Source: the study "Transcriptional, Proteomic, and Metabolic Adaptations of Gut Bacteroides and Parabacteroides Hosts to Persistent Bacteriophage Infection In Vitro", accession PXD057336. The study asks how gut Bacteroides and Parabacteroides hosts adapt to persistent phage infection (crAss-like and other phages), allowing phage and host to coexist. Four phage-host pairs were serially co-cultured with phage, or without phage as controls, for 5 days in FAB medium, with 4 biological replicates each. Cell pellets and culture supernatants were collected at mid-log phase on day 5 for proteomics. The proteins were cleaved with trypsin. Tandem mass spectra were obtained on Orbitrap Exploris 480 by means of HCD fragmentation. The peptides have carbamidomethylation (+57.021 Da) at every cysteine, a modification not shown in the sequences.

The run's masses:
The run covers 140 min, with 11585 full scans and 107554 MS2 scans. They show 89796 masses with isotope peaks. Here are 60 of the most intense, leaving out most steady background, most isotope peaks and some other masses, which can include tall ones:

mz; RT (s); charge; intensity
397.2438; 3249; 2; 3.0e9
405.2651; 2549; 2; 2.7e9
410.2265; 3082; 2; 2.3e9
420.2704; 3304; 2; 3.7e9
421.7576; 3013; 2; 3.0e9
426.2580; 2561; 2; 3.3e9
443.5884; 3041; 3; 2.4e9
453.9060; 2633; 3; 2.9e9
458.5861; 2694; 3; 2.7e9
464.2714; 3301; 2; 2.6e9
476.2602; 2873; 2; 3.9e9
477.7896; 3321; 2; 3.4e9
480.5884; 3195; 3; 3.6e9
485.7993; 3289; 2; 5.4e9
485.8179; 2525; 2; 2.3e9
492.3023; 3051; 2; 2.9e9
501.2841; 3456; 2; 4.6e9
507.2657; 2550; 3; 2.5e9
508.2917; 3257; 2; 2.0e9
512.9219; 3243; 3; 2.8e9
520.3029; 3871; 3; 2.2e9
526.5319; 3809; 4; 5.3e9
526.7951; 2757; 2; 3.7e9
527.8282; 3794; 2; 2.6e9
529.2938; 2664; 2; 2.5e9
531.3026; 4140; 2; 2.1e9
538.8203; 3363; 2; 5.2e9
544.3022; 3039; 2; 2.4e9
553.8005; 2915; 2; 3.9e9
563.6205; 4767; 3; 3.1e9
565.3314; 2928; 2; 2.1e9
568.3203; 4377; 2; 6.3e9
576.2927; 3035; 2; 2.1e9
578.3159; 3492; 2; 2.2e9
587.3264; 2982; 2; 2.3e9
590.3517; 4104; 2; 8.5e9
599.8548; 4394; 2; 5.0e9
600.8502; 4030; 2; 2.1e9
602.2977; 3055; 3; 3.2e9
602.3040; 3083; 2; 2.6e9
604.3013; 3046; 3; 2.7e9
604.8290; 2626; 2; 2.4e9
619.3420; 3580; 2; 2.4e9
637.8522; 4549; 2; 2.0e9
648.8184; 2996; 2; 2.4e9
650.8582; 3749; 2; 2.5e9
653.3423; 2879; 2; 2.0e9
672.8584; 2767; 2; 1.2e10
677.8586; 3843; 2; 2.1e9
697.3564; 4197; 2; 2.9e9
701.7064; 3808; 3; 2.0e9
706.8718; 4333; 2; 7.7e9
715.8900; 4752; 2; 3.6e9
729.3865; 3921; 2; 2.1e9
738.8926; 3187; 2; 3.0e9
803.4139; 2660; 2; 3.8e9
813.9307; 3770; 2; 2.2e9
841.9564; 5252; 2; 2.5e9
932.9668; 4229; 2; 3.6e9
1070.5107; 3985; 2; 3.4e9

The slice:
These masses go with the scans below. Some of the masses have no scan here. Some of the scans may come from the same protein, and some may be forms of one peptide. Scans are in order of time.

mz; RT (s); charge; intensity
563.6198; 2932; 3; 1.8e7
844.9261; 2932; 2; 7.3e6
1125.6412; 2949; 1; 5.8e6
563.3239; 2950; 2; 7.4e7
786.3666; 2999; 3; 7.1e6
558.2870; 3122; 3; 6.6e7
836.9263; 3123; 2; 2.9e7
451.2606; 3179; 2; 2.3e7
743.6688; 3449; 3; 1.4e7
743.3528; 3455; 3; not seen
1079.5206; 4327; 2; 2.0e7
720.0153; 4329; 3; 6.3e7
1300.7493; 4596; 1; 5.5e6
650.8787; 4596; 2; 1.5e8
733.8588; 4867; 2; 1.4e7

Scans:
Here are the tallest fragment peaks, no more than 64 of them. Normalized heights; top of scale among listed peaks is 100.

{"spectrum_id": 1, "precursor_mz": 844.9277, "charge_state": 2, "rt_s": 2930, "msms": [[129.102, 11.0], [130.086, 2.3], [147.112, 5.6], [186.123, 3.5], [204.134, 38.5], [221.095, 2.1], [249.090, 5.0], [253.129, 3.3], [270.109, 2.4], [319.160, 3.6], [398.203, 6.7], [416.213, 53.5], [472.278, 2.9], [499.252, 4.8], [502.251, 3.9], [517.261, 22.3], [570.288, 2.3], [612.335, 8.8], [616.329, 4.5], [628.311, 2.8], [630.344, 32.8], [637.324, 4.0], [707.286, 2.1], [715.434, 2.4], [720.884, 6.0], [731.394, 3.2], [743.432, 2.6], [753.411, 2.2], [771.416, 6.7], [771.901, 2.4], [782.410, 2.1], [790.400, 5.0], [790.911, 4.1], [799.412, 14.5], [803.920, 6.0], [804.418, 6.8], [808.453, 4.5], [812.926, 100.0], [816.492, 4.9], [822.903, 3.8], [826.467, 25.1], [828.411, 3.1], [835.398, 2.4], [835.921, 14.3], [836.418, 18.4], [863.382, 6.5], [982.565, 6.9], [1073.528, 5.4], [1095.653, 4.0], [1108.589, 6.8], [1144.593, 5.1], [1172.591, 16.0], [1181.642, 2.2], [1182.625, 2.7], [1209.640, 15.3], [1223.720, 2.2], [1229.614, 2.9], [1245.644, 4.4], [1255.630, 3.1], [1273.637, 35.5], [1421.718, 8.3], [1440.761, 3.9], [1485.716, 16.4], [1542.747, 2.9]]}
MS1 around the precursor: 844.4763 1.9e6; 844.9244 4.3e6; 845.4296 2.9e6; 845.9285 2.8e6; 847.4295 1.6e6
Interpretation: M[Oxidation]TGCQIRPIVTPDGK
Estimated confidence: 99%
From: Low specificity L-threonine aldolase (DWX27_14210, A0A412P7C2, Bacteroides intestinalis)
Fragment matches: 147.112: y1; 204.134: y2; 319.160: y3; 416.213: y4; 517.261: y5; 616.329: y6; 826.467: y8; 982.565: y9; 1095.653: y10; 1223.720: y11; 1440.761: y13; 720.884: y13++; 771.416: y14++; 249.090: b2; 707.286: b6; 863.382: b7; 1073.528: b9; 1172.591: b10; 1273.637: b11; 637.324: b11++; 1485.716: b13; 1542.747: b14; 129.102: y1-H2O; 130.086: y1-NH3; 186.123: y2-H2O; 398.203: y4-H2O; 499.252: y5-H2O; 808.453: y8-H2O; 1108.589: b10-CH4SO; 1209.640: b11-CH4SO; 1255.630: b11-H2O; 628.311: b11-H2O++; 1421.718: b13-CH4SO; 221.095: a2; 1144.593: a10; 1245.644: a11; 812.926: precursor-CH4SO++; 835.921: precursor-H2O++; 836.418: precursor-NH3++; 270.109: int. PDG

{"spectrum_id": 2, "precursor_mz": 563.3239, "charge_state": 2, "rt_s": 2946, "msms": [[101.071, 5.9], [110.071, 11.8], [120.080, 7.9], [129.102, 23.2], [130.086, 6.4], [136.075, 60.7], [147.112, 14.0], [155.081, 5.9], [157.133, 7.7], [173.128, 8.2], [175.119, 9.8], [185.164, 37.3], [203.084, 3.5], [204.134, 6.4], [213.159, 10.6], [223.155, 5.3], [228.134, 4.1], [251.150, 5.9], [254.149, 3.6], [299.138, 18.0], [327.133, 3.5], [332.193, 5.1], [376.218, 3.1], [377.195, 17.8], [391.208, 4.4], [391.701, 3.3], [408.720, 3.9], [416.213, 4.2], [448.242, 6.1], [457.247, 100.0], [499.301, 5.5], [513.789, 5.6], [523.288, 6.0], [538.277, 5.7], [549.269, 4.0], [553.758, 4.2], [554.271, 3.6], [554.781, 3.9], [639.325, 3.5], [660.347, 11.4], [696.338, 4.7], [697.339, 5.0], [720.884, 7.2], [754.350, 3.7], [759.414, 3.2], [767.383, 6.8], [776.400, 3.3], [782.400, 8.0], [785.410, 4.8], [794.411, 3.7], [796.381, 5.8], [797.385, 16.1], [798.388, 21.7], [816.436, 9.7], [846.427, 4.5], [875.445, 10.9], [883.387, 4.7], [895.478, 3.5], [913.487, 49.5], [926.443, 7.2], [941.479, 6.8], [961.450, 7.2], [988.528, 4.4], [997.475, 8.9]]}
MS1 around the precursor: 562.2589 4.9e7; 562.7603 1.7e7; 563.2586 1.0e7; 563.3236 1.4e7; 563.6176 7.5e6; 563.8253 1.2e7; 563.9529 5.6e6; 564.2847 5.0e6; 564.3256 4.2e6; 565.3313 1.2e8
Interpretation: VLPGVHFTQK
Estimated confidence: 99%
From: Low specificity L-threonine aldolase (DWX27_14210, A0A412P7C2, Bacteroides intestinalis)
Fragment matches: 147.112: y1; 376.218: y3; 523.288: y4; 660.347: y5; 759.414: y6; 816.436: y7; 408.720: y7++; 913.487: y8; 457.247: y8++; 513.789: y9++; 213.159: b2; 129.102: y1-H2O; 130.086: y1-NH3; 895.478: y8-H2O; 448.242: y8-H2O++; 185.164: a2; 155.081: int. PG; 254.149: int. PGV; 391.208: int. PGVH; 538.277: int. PGVHF; 639.325: int. PGVHFT; 101.071: immonium Q; 110.071: immonium H; 120.080: immonium F

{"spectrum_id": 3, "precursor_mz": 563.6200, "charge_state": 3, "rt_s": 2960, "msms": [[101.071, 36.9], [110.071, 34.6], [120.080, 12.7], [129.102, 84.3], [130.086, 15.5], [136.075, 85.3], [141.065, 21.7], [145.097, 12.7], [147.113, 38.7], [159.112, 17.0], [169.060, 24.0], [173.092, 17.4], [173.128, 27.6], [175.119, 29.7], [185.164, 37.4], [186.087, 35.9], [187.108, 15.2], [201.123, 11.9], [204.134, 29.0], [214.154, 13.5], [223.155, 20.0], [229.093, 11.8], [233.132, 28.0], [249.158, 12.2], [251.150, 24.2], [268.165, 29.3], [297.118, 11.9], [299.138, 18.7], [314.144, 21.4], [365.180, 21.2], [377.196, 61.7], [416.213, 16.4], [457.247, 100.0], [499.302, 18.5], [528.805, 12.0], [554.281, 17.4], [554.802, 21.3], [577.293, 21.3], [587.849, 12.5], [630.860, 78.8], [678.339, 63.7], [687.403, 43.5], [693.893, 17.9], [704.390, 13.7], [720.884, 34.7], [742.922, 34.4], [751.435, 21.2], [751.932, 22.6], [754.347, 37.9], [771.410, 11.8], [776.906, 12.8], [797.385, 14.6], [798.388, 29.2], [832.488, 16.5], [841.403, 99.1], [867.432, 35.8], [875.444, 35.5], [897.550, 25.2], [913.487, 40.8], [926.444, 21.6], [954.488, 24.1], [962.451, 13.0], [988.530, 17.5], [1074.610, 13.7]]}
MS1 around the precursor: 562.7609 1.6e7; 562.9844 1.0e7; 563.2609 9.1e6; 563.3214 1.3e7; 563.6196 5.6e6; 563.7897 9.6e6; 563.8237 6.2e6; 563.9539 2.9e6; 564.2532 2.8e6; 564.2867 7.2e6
The same neutral mass as scan 1, at another charge. Shared peaks include that scan's y1, y2, y4, y13++ and y14++.
Interpretation: M[Oxidation]TGCQIRPIVTPDGK
Estimated confidence: 90%
From: Low specificity L-threonine aldolase (DWX27_14210, A0A412P7C2, Bacteroides intestinalis)
Fragment matches: 147.113: y1; 204.134: y2; 416.213: y4; 720.884: y13++; 771.410: y14++; 129.102: y1-H2O; 130.086: y1-NH3; 187.108: y2-NH3; 101.071: immonium Q
Looks chimeric with: ATIYTSDSLR (2+, m/z 563.79): 173.092: b2; 175.119: y1; 577.293: y5; 678.339: y6; 841.403: y7; 954.488: y8

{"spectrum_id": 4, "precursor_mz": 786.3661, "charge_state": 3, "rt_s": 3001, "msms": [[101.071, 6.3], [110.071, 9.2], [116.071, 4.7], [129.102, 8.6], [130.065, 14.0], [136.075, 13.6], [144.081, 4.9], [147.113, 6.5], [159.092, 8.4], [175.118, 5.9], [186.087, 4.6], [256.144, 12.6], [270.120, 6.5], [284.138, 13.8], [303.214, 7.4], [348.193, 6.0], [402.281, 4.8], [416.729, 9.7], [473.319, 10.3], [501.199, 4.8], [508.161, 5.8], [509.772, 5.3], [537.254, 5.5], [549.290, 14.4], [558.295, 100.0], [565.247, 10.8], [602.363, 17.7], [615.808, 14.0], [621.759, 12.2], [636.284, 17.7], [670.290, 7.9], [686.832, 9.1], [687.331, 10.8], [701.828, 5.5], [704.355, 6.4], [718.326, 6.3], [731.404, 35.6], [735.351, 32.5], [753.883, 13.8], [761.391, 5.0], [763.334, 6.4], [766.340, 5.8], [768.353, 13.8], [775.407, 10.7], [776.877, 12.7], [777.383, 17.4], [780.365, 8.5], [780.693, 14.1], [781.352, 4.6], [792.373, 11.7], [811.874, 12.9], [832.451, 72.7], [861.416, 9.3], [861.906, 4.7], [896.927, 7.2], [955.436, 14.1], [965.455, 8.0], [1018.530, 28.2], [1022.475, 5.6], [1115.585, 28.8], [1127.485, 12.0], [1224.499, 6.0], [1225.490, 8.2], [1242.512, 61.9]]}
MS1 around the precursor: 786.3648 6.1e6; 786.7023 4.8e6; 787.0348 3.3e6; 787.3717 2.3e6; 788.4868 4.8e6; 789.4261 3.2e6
Interpretation: ANQNHAVGYGDDPWTEEAVRK
Estimated confidence: 99%
From: Low specificity L-threonine aldolase (DWX27_14210, A0A412P7C2, Bacteroides intestinalis)
Fragment matches: 147.113: y1; 303.214: y2; 402.281: y3; 473.319: y4; 602.363: y5; 731.404: y6; 832.451: y7; 416.729: y7++; 1018.530: y8; 509.772: y8++; 1115.585: y9; 558.295: y9++; 615.808: y10++; 701.828: y12++; 811.874: y14++; 861.416: y15++; 896.927: y16++; 965.455: y17++; 1022.475: y18++; 186.087: b2; 565.247: b5; 636.284: b6; 735.351: b7; 792.373: b8; 955.436: b9; 1127.485: b11; 1242.512: b12; 621.759: b12++; 670.290: b13++; 129.102: y1-H2O; 549.290: y9-H2O++; 718.326: b7-NH3; 1224.499: b12-H2O; 1225.490: b12-NH3; 537.254: a5; 780.365: precursor-H2O+++; 780.693: precursor-NH3+++; 256.144: int. PW-CO; 284.138: int. PW; 101.071: immonium Q; 110.071: immonium H; 136.075: immonium Y; 159.092: immonium W

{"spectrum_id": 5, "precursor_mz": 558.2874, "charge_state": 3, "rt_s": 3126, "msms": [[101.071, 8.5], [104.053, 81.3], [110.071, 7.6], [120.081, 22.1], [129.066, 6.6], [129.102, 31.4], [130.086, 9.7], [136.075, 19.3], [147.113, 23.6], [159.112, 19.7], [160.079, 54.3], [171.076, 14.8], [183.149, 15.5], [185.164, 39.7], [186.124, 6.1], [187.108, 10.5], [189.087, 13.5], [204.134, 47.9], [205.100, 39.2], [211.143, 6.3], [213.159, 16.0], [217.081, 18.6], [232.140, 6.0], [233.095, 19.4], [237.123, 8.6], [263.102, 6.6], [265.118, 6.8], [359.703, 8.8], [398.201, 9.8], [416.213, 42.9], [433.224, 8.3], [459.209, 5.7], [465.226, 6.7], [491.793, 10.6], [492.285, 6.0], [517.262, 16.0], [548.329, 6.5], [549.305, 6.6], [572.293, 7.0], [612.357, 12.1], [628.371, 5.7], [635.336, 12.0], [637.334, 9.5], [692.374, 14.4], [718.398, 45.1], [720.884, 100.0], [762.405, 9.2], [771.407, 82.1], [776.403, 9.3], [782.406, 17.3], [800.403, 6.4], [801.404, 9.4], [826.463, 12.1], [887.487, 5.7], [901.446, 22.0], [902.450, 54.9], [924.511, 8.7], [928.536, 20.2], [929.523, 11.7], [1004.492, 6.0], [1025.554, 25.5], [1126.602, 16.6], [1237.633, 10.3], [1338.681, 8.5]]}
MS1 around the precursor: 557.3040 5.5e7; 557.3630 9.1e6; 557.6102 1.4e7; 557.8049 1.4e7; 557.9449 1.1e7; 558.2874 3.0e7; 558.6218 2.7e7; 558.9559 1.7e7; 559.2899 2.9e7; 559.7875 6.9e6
Compared with scan 3, this peptide measures about 16.00 Da lighter. Shared peaks include that scan's y1, y2, y4, y13++ and y14++.
Interpretation: MTGCQIRPIVTPDGK
Estimated confidence: 99%
From: Low specificity L-threonine aldolase (DWX27_14210, A0A412P7C2, Bacteroides intestinalis)
Fragment matches: 147.113: y1; 204.134: y2; 416.213: y4; 517.262: y5; 826.463: y8; 548.329: y10++; 612.357: y11++; 692.374: y12++; 720.884: y13++; 771.407: y14++; 233.095: b2; 129.102: y1-H2O; 130.086: y1-NH3; 186.124: y2-H2O; 187.108: y2-NH3; 398.201: y4-H2O; 762.405: y14-H2O++; 205.100: a2; 183.149: int. PI-CO; 185.164: int. IV-CO; 211.143: int. PI; 213.159: int. IV; 101.071: immonium Q; 104.053: immonium M

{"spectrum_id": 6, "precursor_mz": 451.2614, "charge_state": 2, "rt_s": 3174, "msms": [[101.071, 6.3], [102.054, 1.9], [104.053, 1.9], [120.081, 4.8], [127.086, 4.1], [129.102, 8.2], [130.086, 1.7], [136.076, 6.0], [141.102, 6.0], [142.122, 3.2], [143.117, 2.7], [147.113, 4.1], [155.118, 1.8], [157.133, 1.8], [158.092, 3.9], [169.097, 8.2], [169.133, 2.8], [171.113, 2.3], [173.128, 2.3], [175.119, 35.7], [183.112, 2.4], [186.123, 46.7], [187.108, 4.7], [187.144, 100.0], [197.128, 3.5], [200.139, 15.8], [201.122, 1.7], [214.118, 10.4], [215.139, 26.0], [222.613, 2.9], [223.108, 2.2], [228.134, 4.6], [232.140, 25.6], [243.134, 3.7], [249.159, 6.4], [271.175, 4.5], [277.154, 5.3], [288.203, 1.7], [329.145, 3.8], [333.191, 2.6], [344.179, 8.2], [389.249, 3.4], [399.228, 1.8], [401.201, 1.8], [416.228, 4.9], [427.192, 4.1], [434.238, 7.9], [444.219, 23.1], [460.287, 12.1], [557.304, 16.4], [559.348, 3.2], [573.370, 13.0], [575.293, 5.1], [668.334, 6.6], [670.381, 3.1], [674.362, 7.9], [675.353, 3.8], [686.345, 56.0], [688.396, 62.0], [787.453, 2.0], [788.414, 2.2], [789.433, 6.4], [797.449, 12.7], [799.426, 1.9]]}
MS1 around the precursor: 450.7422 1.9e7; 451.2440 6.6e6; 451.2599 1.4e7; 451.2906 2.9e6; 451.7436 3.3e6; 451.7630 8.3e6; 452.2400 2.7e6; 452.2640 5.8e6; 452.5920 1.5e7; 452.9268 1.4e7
Interpretation: NVDIATIR
Estimated confidence: 90%
From: Transcriptional regulator, AraC family (HMPREF2531_03940, A0A139KYF5, Bacteroides intestinalis)
Fragment matches: 175.119: y1; 288.203: y2; 389.249: y3; 460.287: y4; 573.370: y5; 688.396: y6; 214.118: b2; 329.145: b3; 158.092: y1-NH3; 271.175: y2-NH3; 670.381: y6-H2O; 186.123: a2; 401.201: int. DIAT
Looks chimeric with: TIELPDGR (2+, m/z 450.74): 215.139: b2; 232.140: y2; 344.179: b3; 444.219: y4; 557.304: y5; 686.345: y6; 799.426: y7

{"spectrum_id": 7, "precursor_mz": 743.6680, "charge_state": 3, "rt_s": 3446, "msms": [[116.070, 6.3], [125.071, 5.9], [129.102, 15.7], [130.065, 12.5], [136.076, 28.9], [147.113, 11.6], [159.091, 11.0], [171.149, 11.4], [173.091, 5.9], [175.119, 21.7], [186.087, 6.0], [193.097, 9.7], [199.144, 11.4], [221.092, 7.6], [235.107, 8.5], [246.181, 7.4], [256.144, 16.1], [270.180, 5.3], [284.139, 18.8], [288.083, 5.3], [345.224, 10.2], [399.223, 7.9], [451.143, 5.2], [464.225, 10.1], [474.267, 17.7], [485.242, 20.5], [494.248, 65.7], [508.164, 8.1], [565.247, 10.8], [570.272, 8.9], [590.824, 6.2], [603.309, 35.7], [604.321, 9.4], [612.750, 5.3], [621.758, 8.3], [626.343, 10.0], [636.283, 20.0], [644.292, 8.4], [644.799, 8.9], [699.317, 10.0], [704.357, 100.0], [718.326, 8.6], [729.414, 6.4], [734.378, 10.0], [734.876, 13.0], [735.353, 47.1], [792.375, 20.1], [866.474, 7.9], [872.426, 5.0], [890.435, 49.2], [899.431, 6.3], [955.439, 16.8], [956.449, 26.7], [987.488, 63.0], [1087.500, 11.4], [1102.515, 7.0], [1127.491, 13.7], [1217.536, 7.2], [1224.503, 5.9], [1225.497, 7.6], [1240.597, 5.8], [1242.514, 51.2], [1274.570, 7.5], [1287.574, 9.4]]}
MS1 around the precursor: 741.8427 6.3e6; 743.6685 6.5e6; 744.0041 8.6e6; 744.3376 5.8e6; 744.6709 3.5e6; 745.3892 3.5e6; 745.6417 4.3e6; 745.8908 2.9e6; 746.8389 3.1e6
Compared with scan 4, the neutral mass is about 128.09 Da lighter. Shared peaks include that scan's b5, b6, b7, b8, b9, b11, b12 and b12++. Moved by the same mass: that scan's y2 to 175.119 (y1 here), y4 to 345.224 (y3 here), y5 to 474.267 (y4 here), y6 to 603.309 (y5 here), y7 to 704.357 (y6 here).
Interpretation: ANQNHAVGYGDDPWTEEAVR
Estimated confidence: 99%
From: Low specificity L-threonine aldolase (DWX27_14210, A0A412P7C2, Bacteroides intestinalis)
Fragment matches: 175.119: y1; 345.224: y3; 474.267: y4; 603.309: y5; 704.357: y6; 890.435: y7; 987.488: y8; 494.248: y8++; 1102.515: y9; 1217.536: y10; 1274.570: y11; 186.087: b2; 565.247: b5; 636.283: b6; 735.353: b7; 792.375: b8; 955.439: b9; 1127.491: b11; 1242.514: b12; 621.758: b12++; 872.426: y7-H2O; 485.242: y8-H2O++; 718.326: b7-NH3; 1224.503: b12-H2O; 1225.497: b12-NH3; 612.750: b12-H2O++; 193.097: int. GY-CO; 221.092: int. GY; 256.144: int. PW-CO; 284.139: int. PW; 288.083: int. GDD; 451.143: int. YGDD; 136.076: immonium Y; 159.091: immonium W

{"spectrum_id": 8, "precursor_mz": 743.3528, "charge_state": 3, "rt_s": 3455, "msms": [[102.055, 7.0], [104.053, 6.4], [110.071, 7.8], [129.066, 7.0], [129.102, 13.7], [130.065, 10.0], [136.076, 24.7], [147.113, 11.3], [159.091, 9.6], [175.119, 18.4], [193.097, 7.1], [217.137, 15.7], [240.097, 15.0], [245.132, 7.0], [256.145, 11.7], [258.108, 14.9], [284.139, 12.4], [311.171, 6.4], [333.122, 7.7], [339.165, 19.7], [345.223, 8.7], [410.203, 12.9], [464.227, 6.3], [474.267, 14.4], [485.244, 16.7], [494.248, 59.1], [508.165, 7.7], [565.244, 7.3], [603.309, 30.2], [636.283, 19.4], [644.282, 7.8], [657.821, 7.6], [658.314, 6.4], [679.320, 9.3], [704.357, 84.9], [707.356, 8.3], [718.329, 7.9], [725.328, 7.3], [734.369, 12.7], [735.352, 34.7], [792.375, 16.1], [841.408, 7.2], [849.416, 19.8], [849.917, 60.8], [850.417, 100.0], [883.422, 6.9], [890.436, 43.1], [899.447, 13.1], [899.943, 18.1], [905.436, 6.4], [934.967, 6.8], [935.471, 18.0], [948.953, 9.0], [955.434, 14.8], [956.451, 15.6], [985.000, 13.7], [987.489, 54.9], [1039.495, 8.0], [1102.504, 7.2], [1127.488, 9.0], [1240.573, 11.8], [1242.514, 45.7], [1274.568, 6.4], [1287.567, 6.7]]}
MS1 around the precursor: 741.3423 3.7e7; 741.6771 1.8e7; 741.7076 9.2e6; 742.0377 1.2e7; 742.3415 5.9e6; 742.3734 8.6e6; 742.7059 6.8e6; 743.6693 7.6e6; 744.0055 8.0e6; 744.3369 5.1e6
Interpretation: ANQNHAVGYGDDPWTKEAVR
Estimated confidence: 99%
From: a variant or close relative of Low specificity L-threonine aldolase (DWX27_14210, A0A412P7C2, Bacteroides intestinalis)
Fragment matches: 175.119: y1; 345.223: y3; 474.267: y4; 565.244: b5; 636.283: b6; 735.352: b7; 792.375: b8; 955.434: b9; 1127.488: b11; 1242.514: b12; 948.953: y17-H2O++; 718.329: b7-NH3; 707.356: a7; 102.055: immonium E; 110.071: immonium H; 136.076: immonium Y; 159.091: immonium W

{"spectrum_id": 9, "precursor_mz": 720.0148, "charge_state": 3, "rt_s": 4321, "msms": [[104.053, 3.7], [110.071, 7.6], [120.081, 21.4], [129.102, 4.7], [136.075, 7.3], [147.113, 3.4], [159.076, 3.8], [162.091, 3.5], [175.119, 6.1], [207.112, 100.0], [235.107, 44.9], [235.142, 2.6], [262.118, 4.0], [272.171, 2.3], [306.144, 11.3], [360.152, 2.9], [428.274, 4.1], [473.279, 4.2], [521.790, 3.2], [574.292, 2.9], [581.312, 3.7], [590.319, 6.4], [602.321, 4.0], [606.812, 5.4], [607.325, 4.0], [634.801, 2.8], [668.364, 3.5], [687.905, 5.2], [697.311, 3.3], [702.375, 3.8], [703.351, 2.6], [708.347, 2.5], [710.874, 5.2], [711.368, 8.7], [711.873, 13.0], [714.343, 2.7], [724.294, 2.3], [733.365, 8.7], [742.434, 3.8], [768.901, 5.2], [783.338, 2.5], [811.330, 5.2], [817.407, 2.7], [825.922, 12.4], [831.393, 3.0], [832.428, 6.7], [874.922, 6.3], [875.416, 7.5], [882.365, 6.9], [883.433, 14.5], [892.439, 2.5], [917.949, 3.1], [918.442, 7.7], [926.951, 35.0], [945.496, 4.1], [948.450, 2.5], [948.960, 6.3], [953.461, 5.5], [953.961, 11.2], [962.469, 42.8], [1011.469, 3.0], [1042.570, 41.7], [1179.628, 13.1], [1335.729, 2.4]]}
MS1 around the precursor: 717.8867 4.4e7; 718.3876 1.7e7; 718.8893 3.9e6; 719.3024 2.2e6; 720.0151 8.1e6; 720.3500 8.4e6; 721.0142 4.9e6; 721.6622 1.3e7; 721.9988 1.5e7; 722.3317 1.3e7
Interpretation: SFASDNNSGVHPLVMEALNR
Estimated confidence: 99%
From: Low specificity L-threonine aldolase (DWX27_14210, A0A412P7C2, Bacteroides intestinalis)
Fragment matches: 175.119: y1; 473.279: y4; 602.321: y5; 733.365: y6; 832.428: y7; 1042.570: y9; 521.790: y9++; 1179.628: y10; 590.319: y10++; 1335.729: y12; 668.364: y12++; 711.873: y13++; 768.901: y14++; 825.922: y15++; 883.433: y16++; 926.951: y17++; 962.469: y18++; 235.107: b2; 306.144: b3; 581.312: y10-H2O++; 817.407: y15-NH3++; 874.922: y16-NH3++; 917.949: y17-H2O++; 918.442: y17-NH3++; 953.461: y18-H2O++; 953.961: y18-NH3++; 207.112: a2; 714.343: precursor-NH3+++; 159.076: int. AS; 104.053: immonium M; 110.071: immonium H; 120.081: immonium F; 875.416: y16-NH3++ iso1

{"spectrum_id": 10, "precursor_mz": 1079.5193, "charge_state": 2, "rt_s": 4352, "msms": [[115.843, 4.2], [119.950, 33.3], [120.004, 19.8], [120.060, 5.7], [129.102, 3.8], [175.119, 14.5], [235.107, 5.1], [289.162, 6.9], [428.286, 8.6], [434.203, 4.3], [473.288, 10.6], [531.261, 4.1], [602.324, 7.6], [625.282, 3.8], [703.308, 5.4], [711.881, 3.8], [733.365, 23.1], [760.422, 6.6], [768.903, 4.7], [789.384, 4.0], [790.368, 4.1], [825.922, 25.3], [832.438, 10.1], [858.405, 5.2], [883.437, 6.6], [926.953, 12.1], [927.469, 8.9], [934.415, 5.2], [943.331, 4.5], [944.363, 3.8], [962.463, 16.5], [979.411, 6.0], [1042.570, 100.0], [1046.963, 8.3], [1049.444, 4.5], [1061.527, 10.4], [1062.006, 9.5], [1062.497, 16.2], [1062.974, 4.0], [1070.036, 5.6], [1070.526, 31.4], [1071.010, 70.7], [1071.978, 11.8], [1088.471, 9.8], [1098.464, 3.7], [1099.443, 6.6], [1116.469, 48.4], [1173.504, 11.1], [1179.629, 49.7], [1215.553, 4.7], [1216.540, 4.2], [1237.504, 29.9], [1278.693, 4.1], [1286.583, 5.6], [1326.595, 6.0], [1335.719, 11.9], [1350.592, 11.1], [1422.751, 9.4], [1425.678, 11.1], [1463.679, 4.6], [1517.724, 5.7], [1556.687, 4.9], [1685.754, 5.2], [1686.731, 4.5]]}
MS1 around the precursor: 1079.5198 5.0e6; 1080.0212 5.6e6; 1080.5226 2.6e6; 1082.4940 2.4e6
The same neutral mass as scan 9, in a different charge state. Shared peaks include that scan's y10, y12, y13++, y14++, y15++, y16++, y17++ and y18++.
Interpretation: SFASDNNSGVHPLVMEALNR
Estimated confidence: 99%
From: Low specificity L-threonine aldolase (DWX27_14210, A0A412P7C2, Bacteroides intestinalis)
Fragment matches: 175.119: y1; 289.162: y2; 473.288: y4; 602.324: y5; 733.365: y6; 832.438: y7; 1042.570: y9; 1179.629: y10; 1278.693: y11; 1335.719: y12; 1422.751: y13; 711.881: y13++; 768.903: y14++; 825.922: y15++; 883.437: y16++; 926.953: y17++; 962.463: y18++; 235.107: b2; 979.411: b10; 1116.469: b11; 1326.595: b13; 1425.678: b14; 1685.754: b16; 1098.464: b11-H2O; 1099.443: b11-NH3; 1088.471: a11; 1070.526: precursor-H2O++; 1071.010: precursor-NH3++

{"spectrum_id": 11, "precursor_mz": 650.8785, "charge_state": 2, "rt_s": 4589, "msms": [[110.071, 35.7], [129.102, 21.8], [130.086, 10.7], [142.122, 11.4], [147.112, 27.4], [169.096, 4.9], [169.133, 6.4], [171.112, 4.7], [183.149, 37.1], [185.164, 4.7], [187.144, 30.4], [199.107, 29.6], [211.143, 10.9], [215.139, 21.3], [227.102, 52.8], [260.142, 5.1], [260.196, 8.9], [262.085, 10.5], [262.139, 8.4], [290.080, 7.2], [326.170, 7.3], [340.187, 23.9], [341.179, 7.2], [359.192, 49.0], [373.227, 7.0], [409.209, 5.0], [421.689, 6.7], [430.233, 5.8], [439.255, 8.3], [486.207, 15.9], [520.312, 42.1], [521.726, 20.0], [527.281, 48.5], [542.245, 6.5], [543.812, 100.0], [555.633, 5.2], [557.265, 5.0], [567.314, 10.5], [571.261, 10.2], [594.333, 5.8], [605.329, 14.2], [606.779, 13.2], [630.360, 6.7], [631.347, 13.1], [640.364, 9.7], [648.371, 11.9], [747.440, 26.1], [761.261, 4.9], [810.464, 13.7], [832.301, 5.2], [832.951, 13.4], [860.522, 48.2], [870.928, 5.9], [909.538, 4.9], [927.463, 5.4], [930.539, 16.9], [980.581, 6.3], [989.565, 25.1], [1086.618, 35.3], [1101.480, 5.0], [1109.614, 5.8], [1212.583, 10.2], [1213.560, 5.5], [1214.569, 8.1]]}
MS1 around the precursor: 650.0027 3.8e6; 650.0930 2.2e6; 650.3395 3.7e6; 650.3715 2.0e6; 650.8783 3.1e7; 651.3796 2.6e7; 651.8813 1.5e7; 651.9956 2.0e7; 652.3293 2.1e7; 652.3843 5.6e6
Interpretation: LTPELVQPYLK
Estimated confidence: 99%
From: Low specificity L-threonine aldolase (DWX27_14210, A0A412P7C2, Bacteroides intestinalis)
Fragment matches: 147.112: y1; 260.196: y2; 520.312: y4; 648.371: y5; 747.440: y6; 860.522: y7; 989.565: y8; 1086.618: y9; 543.812: y9++; 594.333: y10++; 215.139: b2; 129.102: y1-H2O; 130.086: y1-NH3; 631.347: y5-NH3; 187.144: a2; 340.187: int. PEL; 439.255: int. PELV; 567.314: int. PELVQ

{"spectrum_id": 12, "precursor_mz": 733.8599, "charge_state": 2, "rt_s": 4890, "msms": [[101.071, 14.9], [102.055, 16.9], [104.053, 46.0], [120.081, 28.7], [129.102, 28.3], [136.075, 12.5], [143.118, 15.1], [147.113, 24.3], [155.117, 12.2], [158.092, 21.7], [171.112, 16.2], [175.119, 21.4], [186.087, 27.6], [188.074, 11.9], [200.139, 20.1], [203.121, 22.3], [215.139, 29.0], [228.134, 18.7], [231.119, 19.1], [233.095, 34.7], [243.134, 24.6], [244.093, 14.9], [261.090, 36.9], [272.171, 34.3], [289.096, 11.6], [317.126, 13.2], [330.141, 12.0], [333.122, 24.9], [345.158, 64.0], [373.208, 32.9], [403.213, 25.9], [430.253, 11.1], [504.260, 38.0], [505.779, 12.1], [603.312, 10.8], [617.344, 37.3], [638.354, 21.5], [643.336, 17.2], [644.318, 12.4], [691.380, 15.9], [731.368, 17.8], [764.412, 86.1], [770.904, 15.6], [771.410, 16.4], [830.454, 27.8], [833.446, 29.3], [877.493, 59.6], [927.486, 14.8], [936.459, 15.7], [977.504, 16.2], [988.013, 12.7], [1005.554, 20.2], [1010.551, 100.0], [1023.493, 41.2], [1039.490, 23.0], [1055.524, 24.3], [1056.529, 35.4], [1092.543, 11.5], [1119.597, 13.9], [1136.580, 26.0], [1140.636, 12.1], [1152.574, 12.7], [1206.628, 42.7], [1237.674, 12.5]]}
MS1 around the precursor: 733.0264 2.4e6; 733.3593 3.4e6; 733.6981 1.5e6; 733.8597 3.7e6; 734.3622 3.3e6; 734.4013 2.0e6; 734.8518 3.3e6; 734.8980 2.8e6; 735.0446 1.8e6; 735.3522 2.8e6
Interpretation: MESNQLFLTMPR
Estimated confidence: 99%
From: Low specificity L-threonine aldolase (DWX27_14210, A0A412P7C2, Bacteroides intestinalis)
Fragment matches: 175.119: y1; 272.171: y2; 403.213: y3; 504.260: y4; 617.344: y5; 764.412: y6; 877.493: y7; 1005.554: y8; 1119.597: y9; 1206.628: y10; 261.090: b2; 158.092: y1-NH3; 233.095: a2; 330.141: int. SNQ; 101.071: immonium Q; 102.055: immonium E; 104.053: immonium M; 120.081: immonium F
Looks chimeric with: NAM[Oxidation]LSNMACSLIK (2+, m/z 734.85): 147.113: y1; 186.087: b2; 333.122: b3; 691.380: y6; 936.459: y8; 1023.493: y9; 1136.580: y10

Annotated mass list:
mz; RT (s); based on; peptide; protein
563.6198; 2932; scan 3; M[Oxidation]TGCQIRPIVTPDGK; Low specificity L-threonine aldolase (A0A412P7C2)
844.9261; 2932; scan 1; M[Oxidation]TGCQIRPIVTPDGK; Low specificity L-threonine aldolase (A0A412P7C2)
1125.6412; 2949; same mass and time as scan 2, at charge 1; VLPGVHFTQK; Low specificity L-threonine aldolase (A0A412P7C2)
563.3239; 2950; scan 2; VLPGVHFTQK; Low specificity L-threonine aldolase (A0A412P7C2)
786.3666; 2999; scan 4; ANQNHAVGYGDDPWTEEAVRK; Low specificity L-threonine aldolase (A0A412P7C2)
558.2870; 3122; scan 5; MTGCQIRPIVTPDGK; Low specificity L-threonine aldolase (A0A412P7C2)
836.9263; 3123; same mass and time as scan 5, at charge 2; MTGCQIRPIVTPDGK; Low specificity L-threonine aldolase (A0A412P7C2)
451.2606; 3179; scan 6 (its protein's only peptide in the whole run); NVDIATIR; Transcriptional regulator, AraC family (A0A139KYF5) (rests on one peptide)
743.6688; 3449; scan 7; ANQNHAVGYGDDPWTEEAVR; Low specificity L-threonine aldolase (A0A412P7C2)
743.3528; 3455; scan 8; ANQNHAVGYGDDPWTKEAVR; a variant or close relative of Low specificity L-threonine aldolase (A0A412P7C2)
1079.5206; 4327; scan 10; SFASDNNSGVHPLVMEALNR; Low specificity L-threonine aldolase (A0A412P7C2)
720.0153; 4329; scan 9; SFASDNNSGVHPLVMEALNR; Low specificity L-threonine aldolase (A0A412P7C2)
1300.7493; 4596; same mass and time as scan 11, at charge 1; LTPELVQPYLK; Low specificity L-threonine aldolase (A0A412P7C2)
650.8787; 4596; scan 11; LTPELVQPYLK; Low specificity L-threonine aldolase (A0A412P7C2)
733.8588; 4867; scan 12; MESNQLFLTMPR; Low specificity L-threonine aldolase (A0A412P7C2)

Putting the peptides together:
- Scans 1, 2, 3, 4, 5, 7, 8, 9, 10, 11 and 12: 8 peptides of Low specificity L-threonine aldolase (DWX27_14210, A0A412P7C2, Bacteroides intestinalis) or of its close relatives.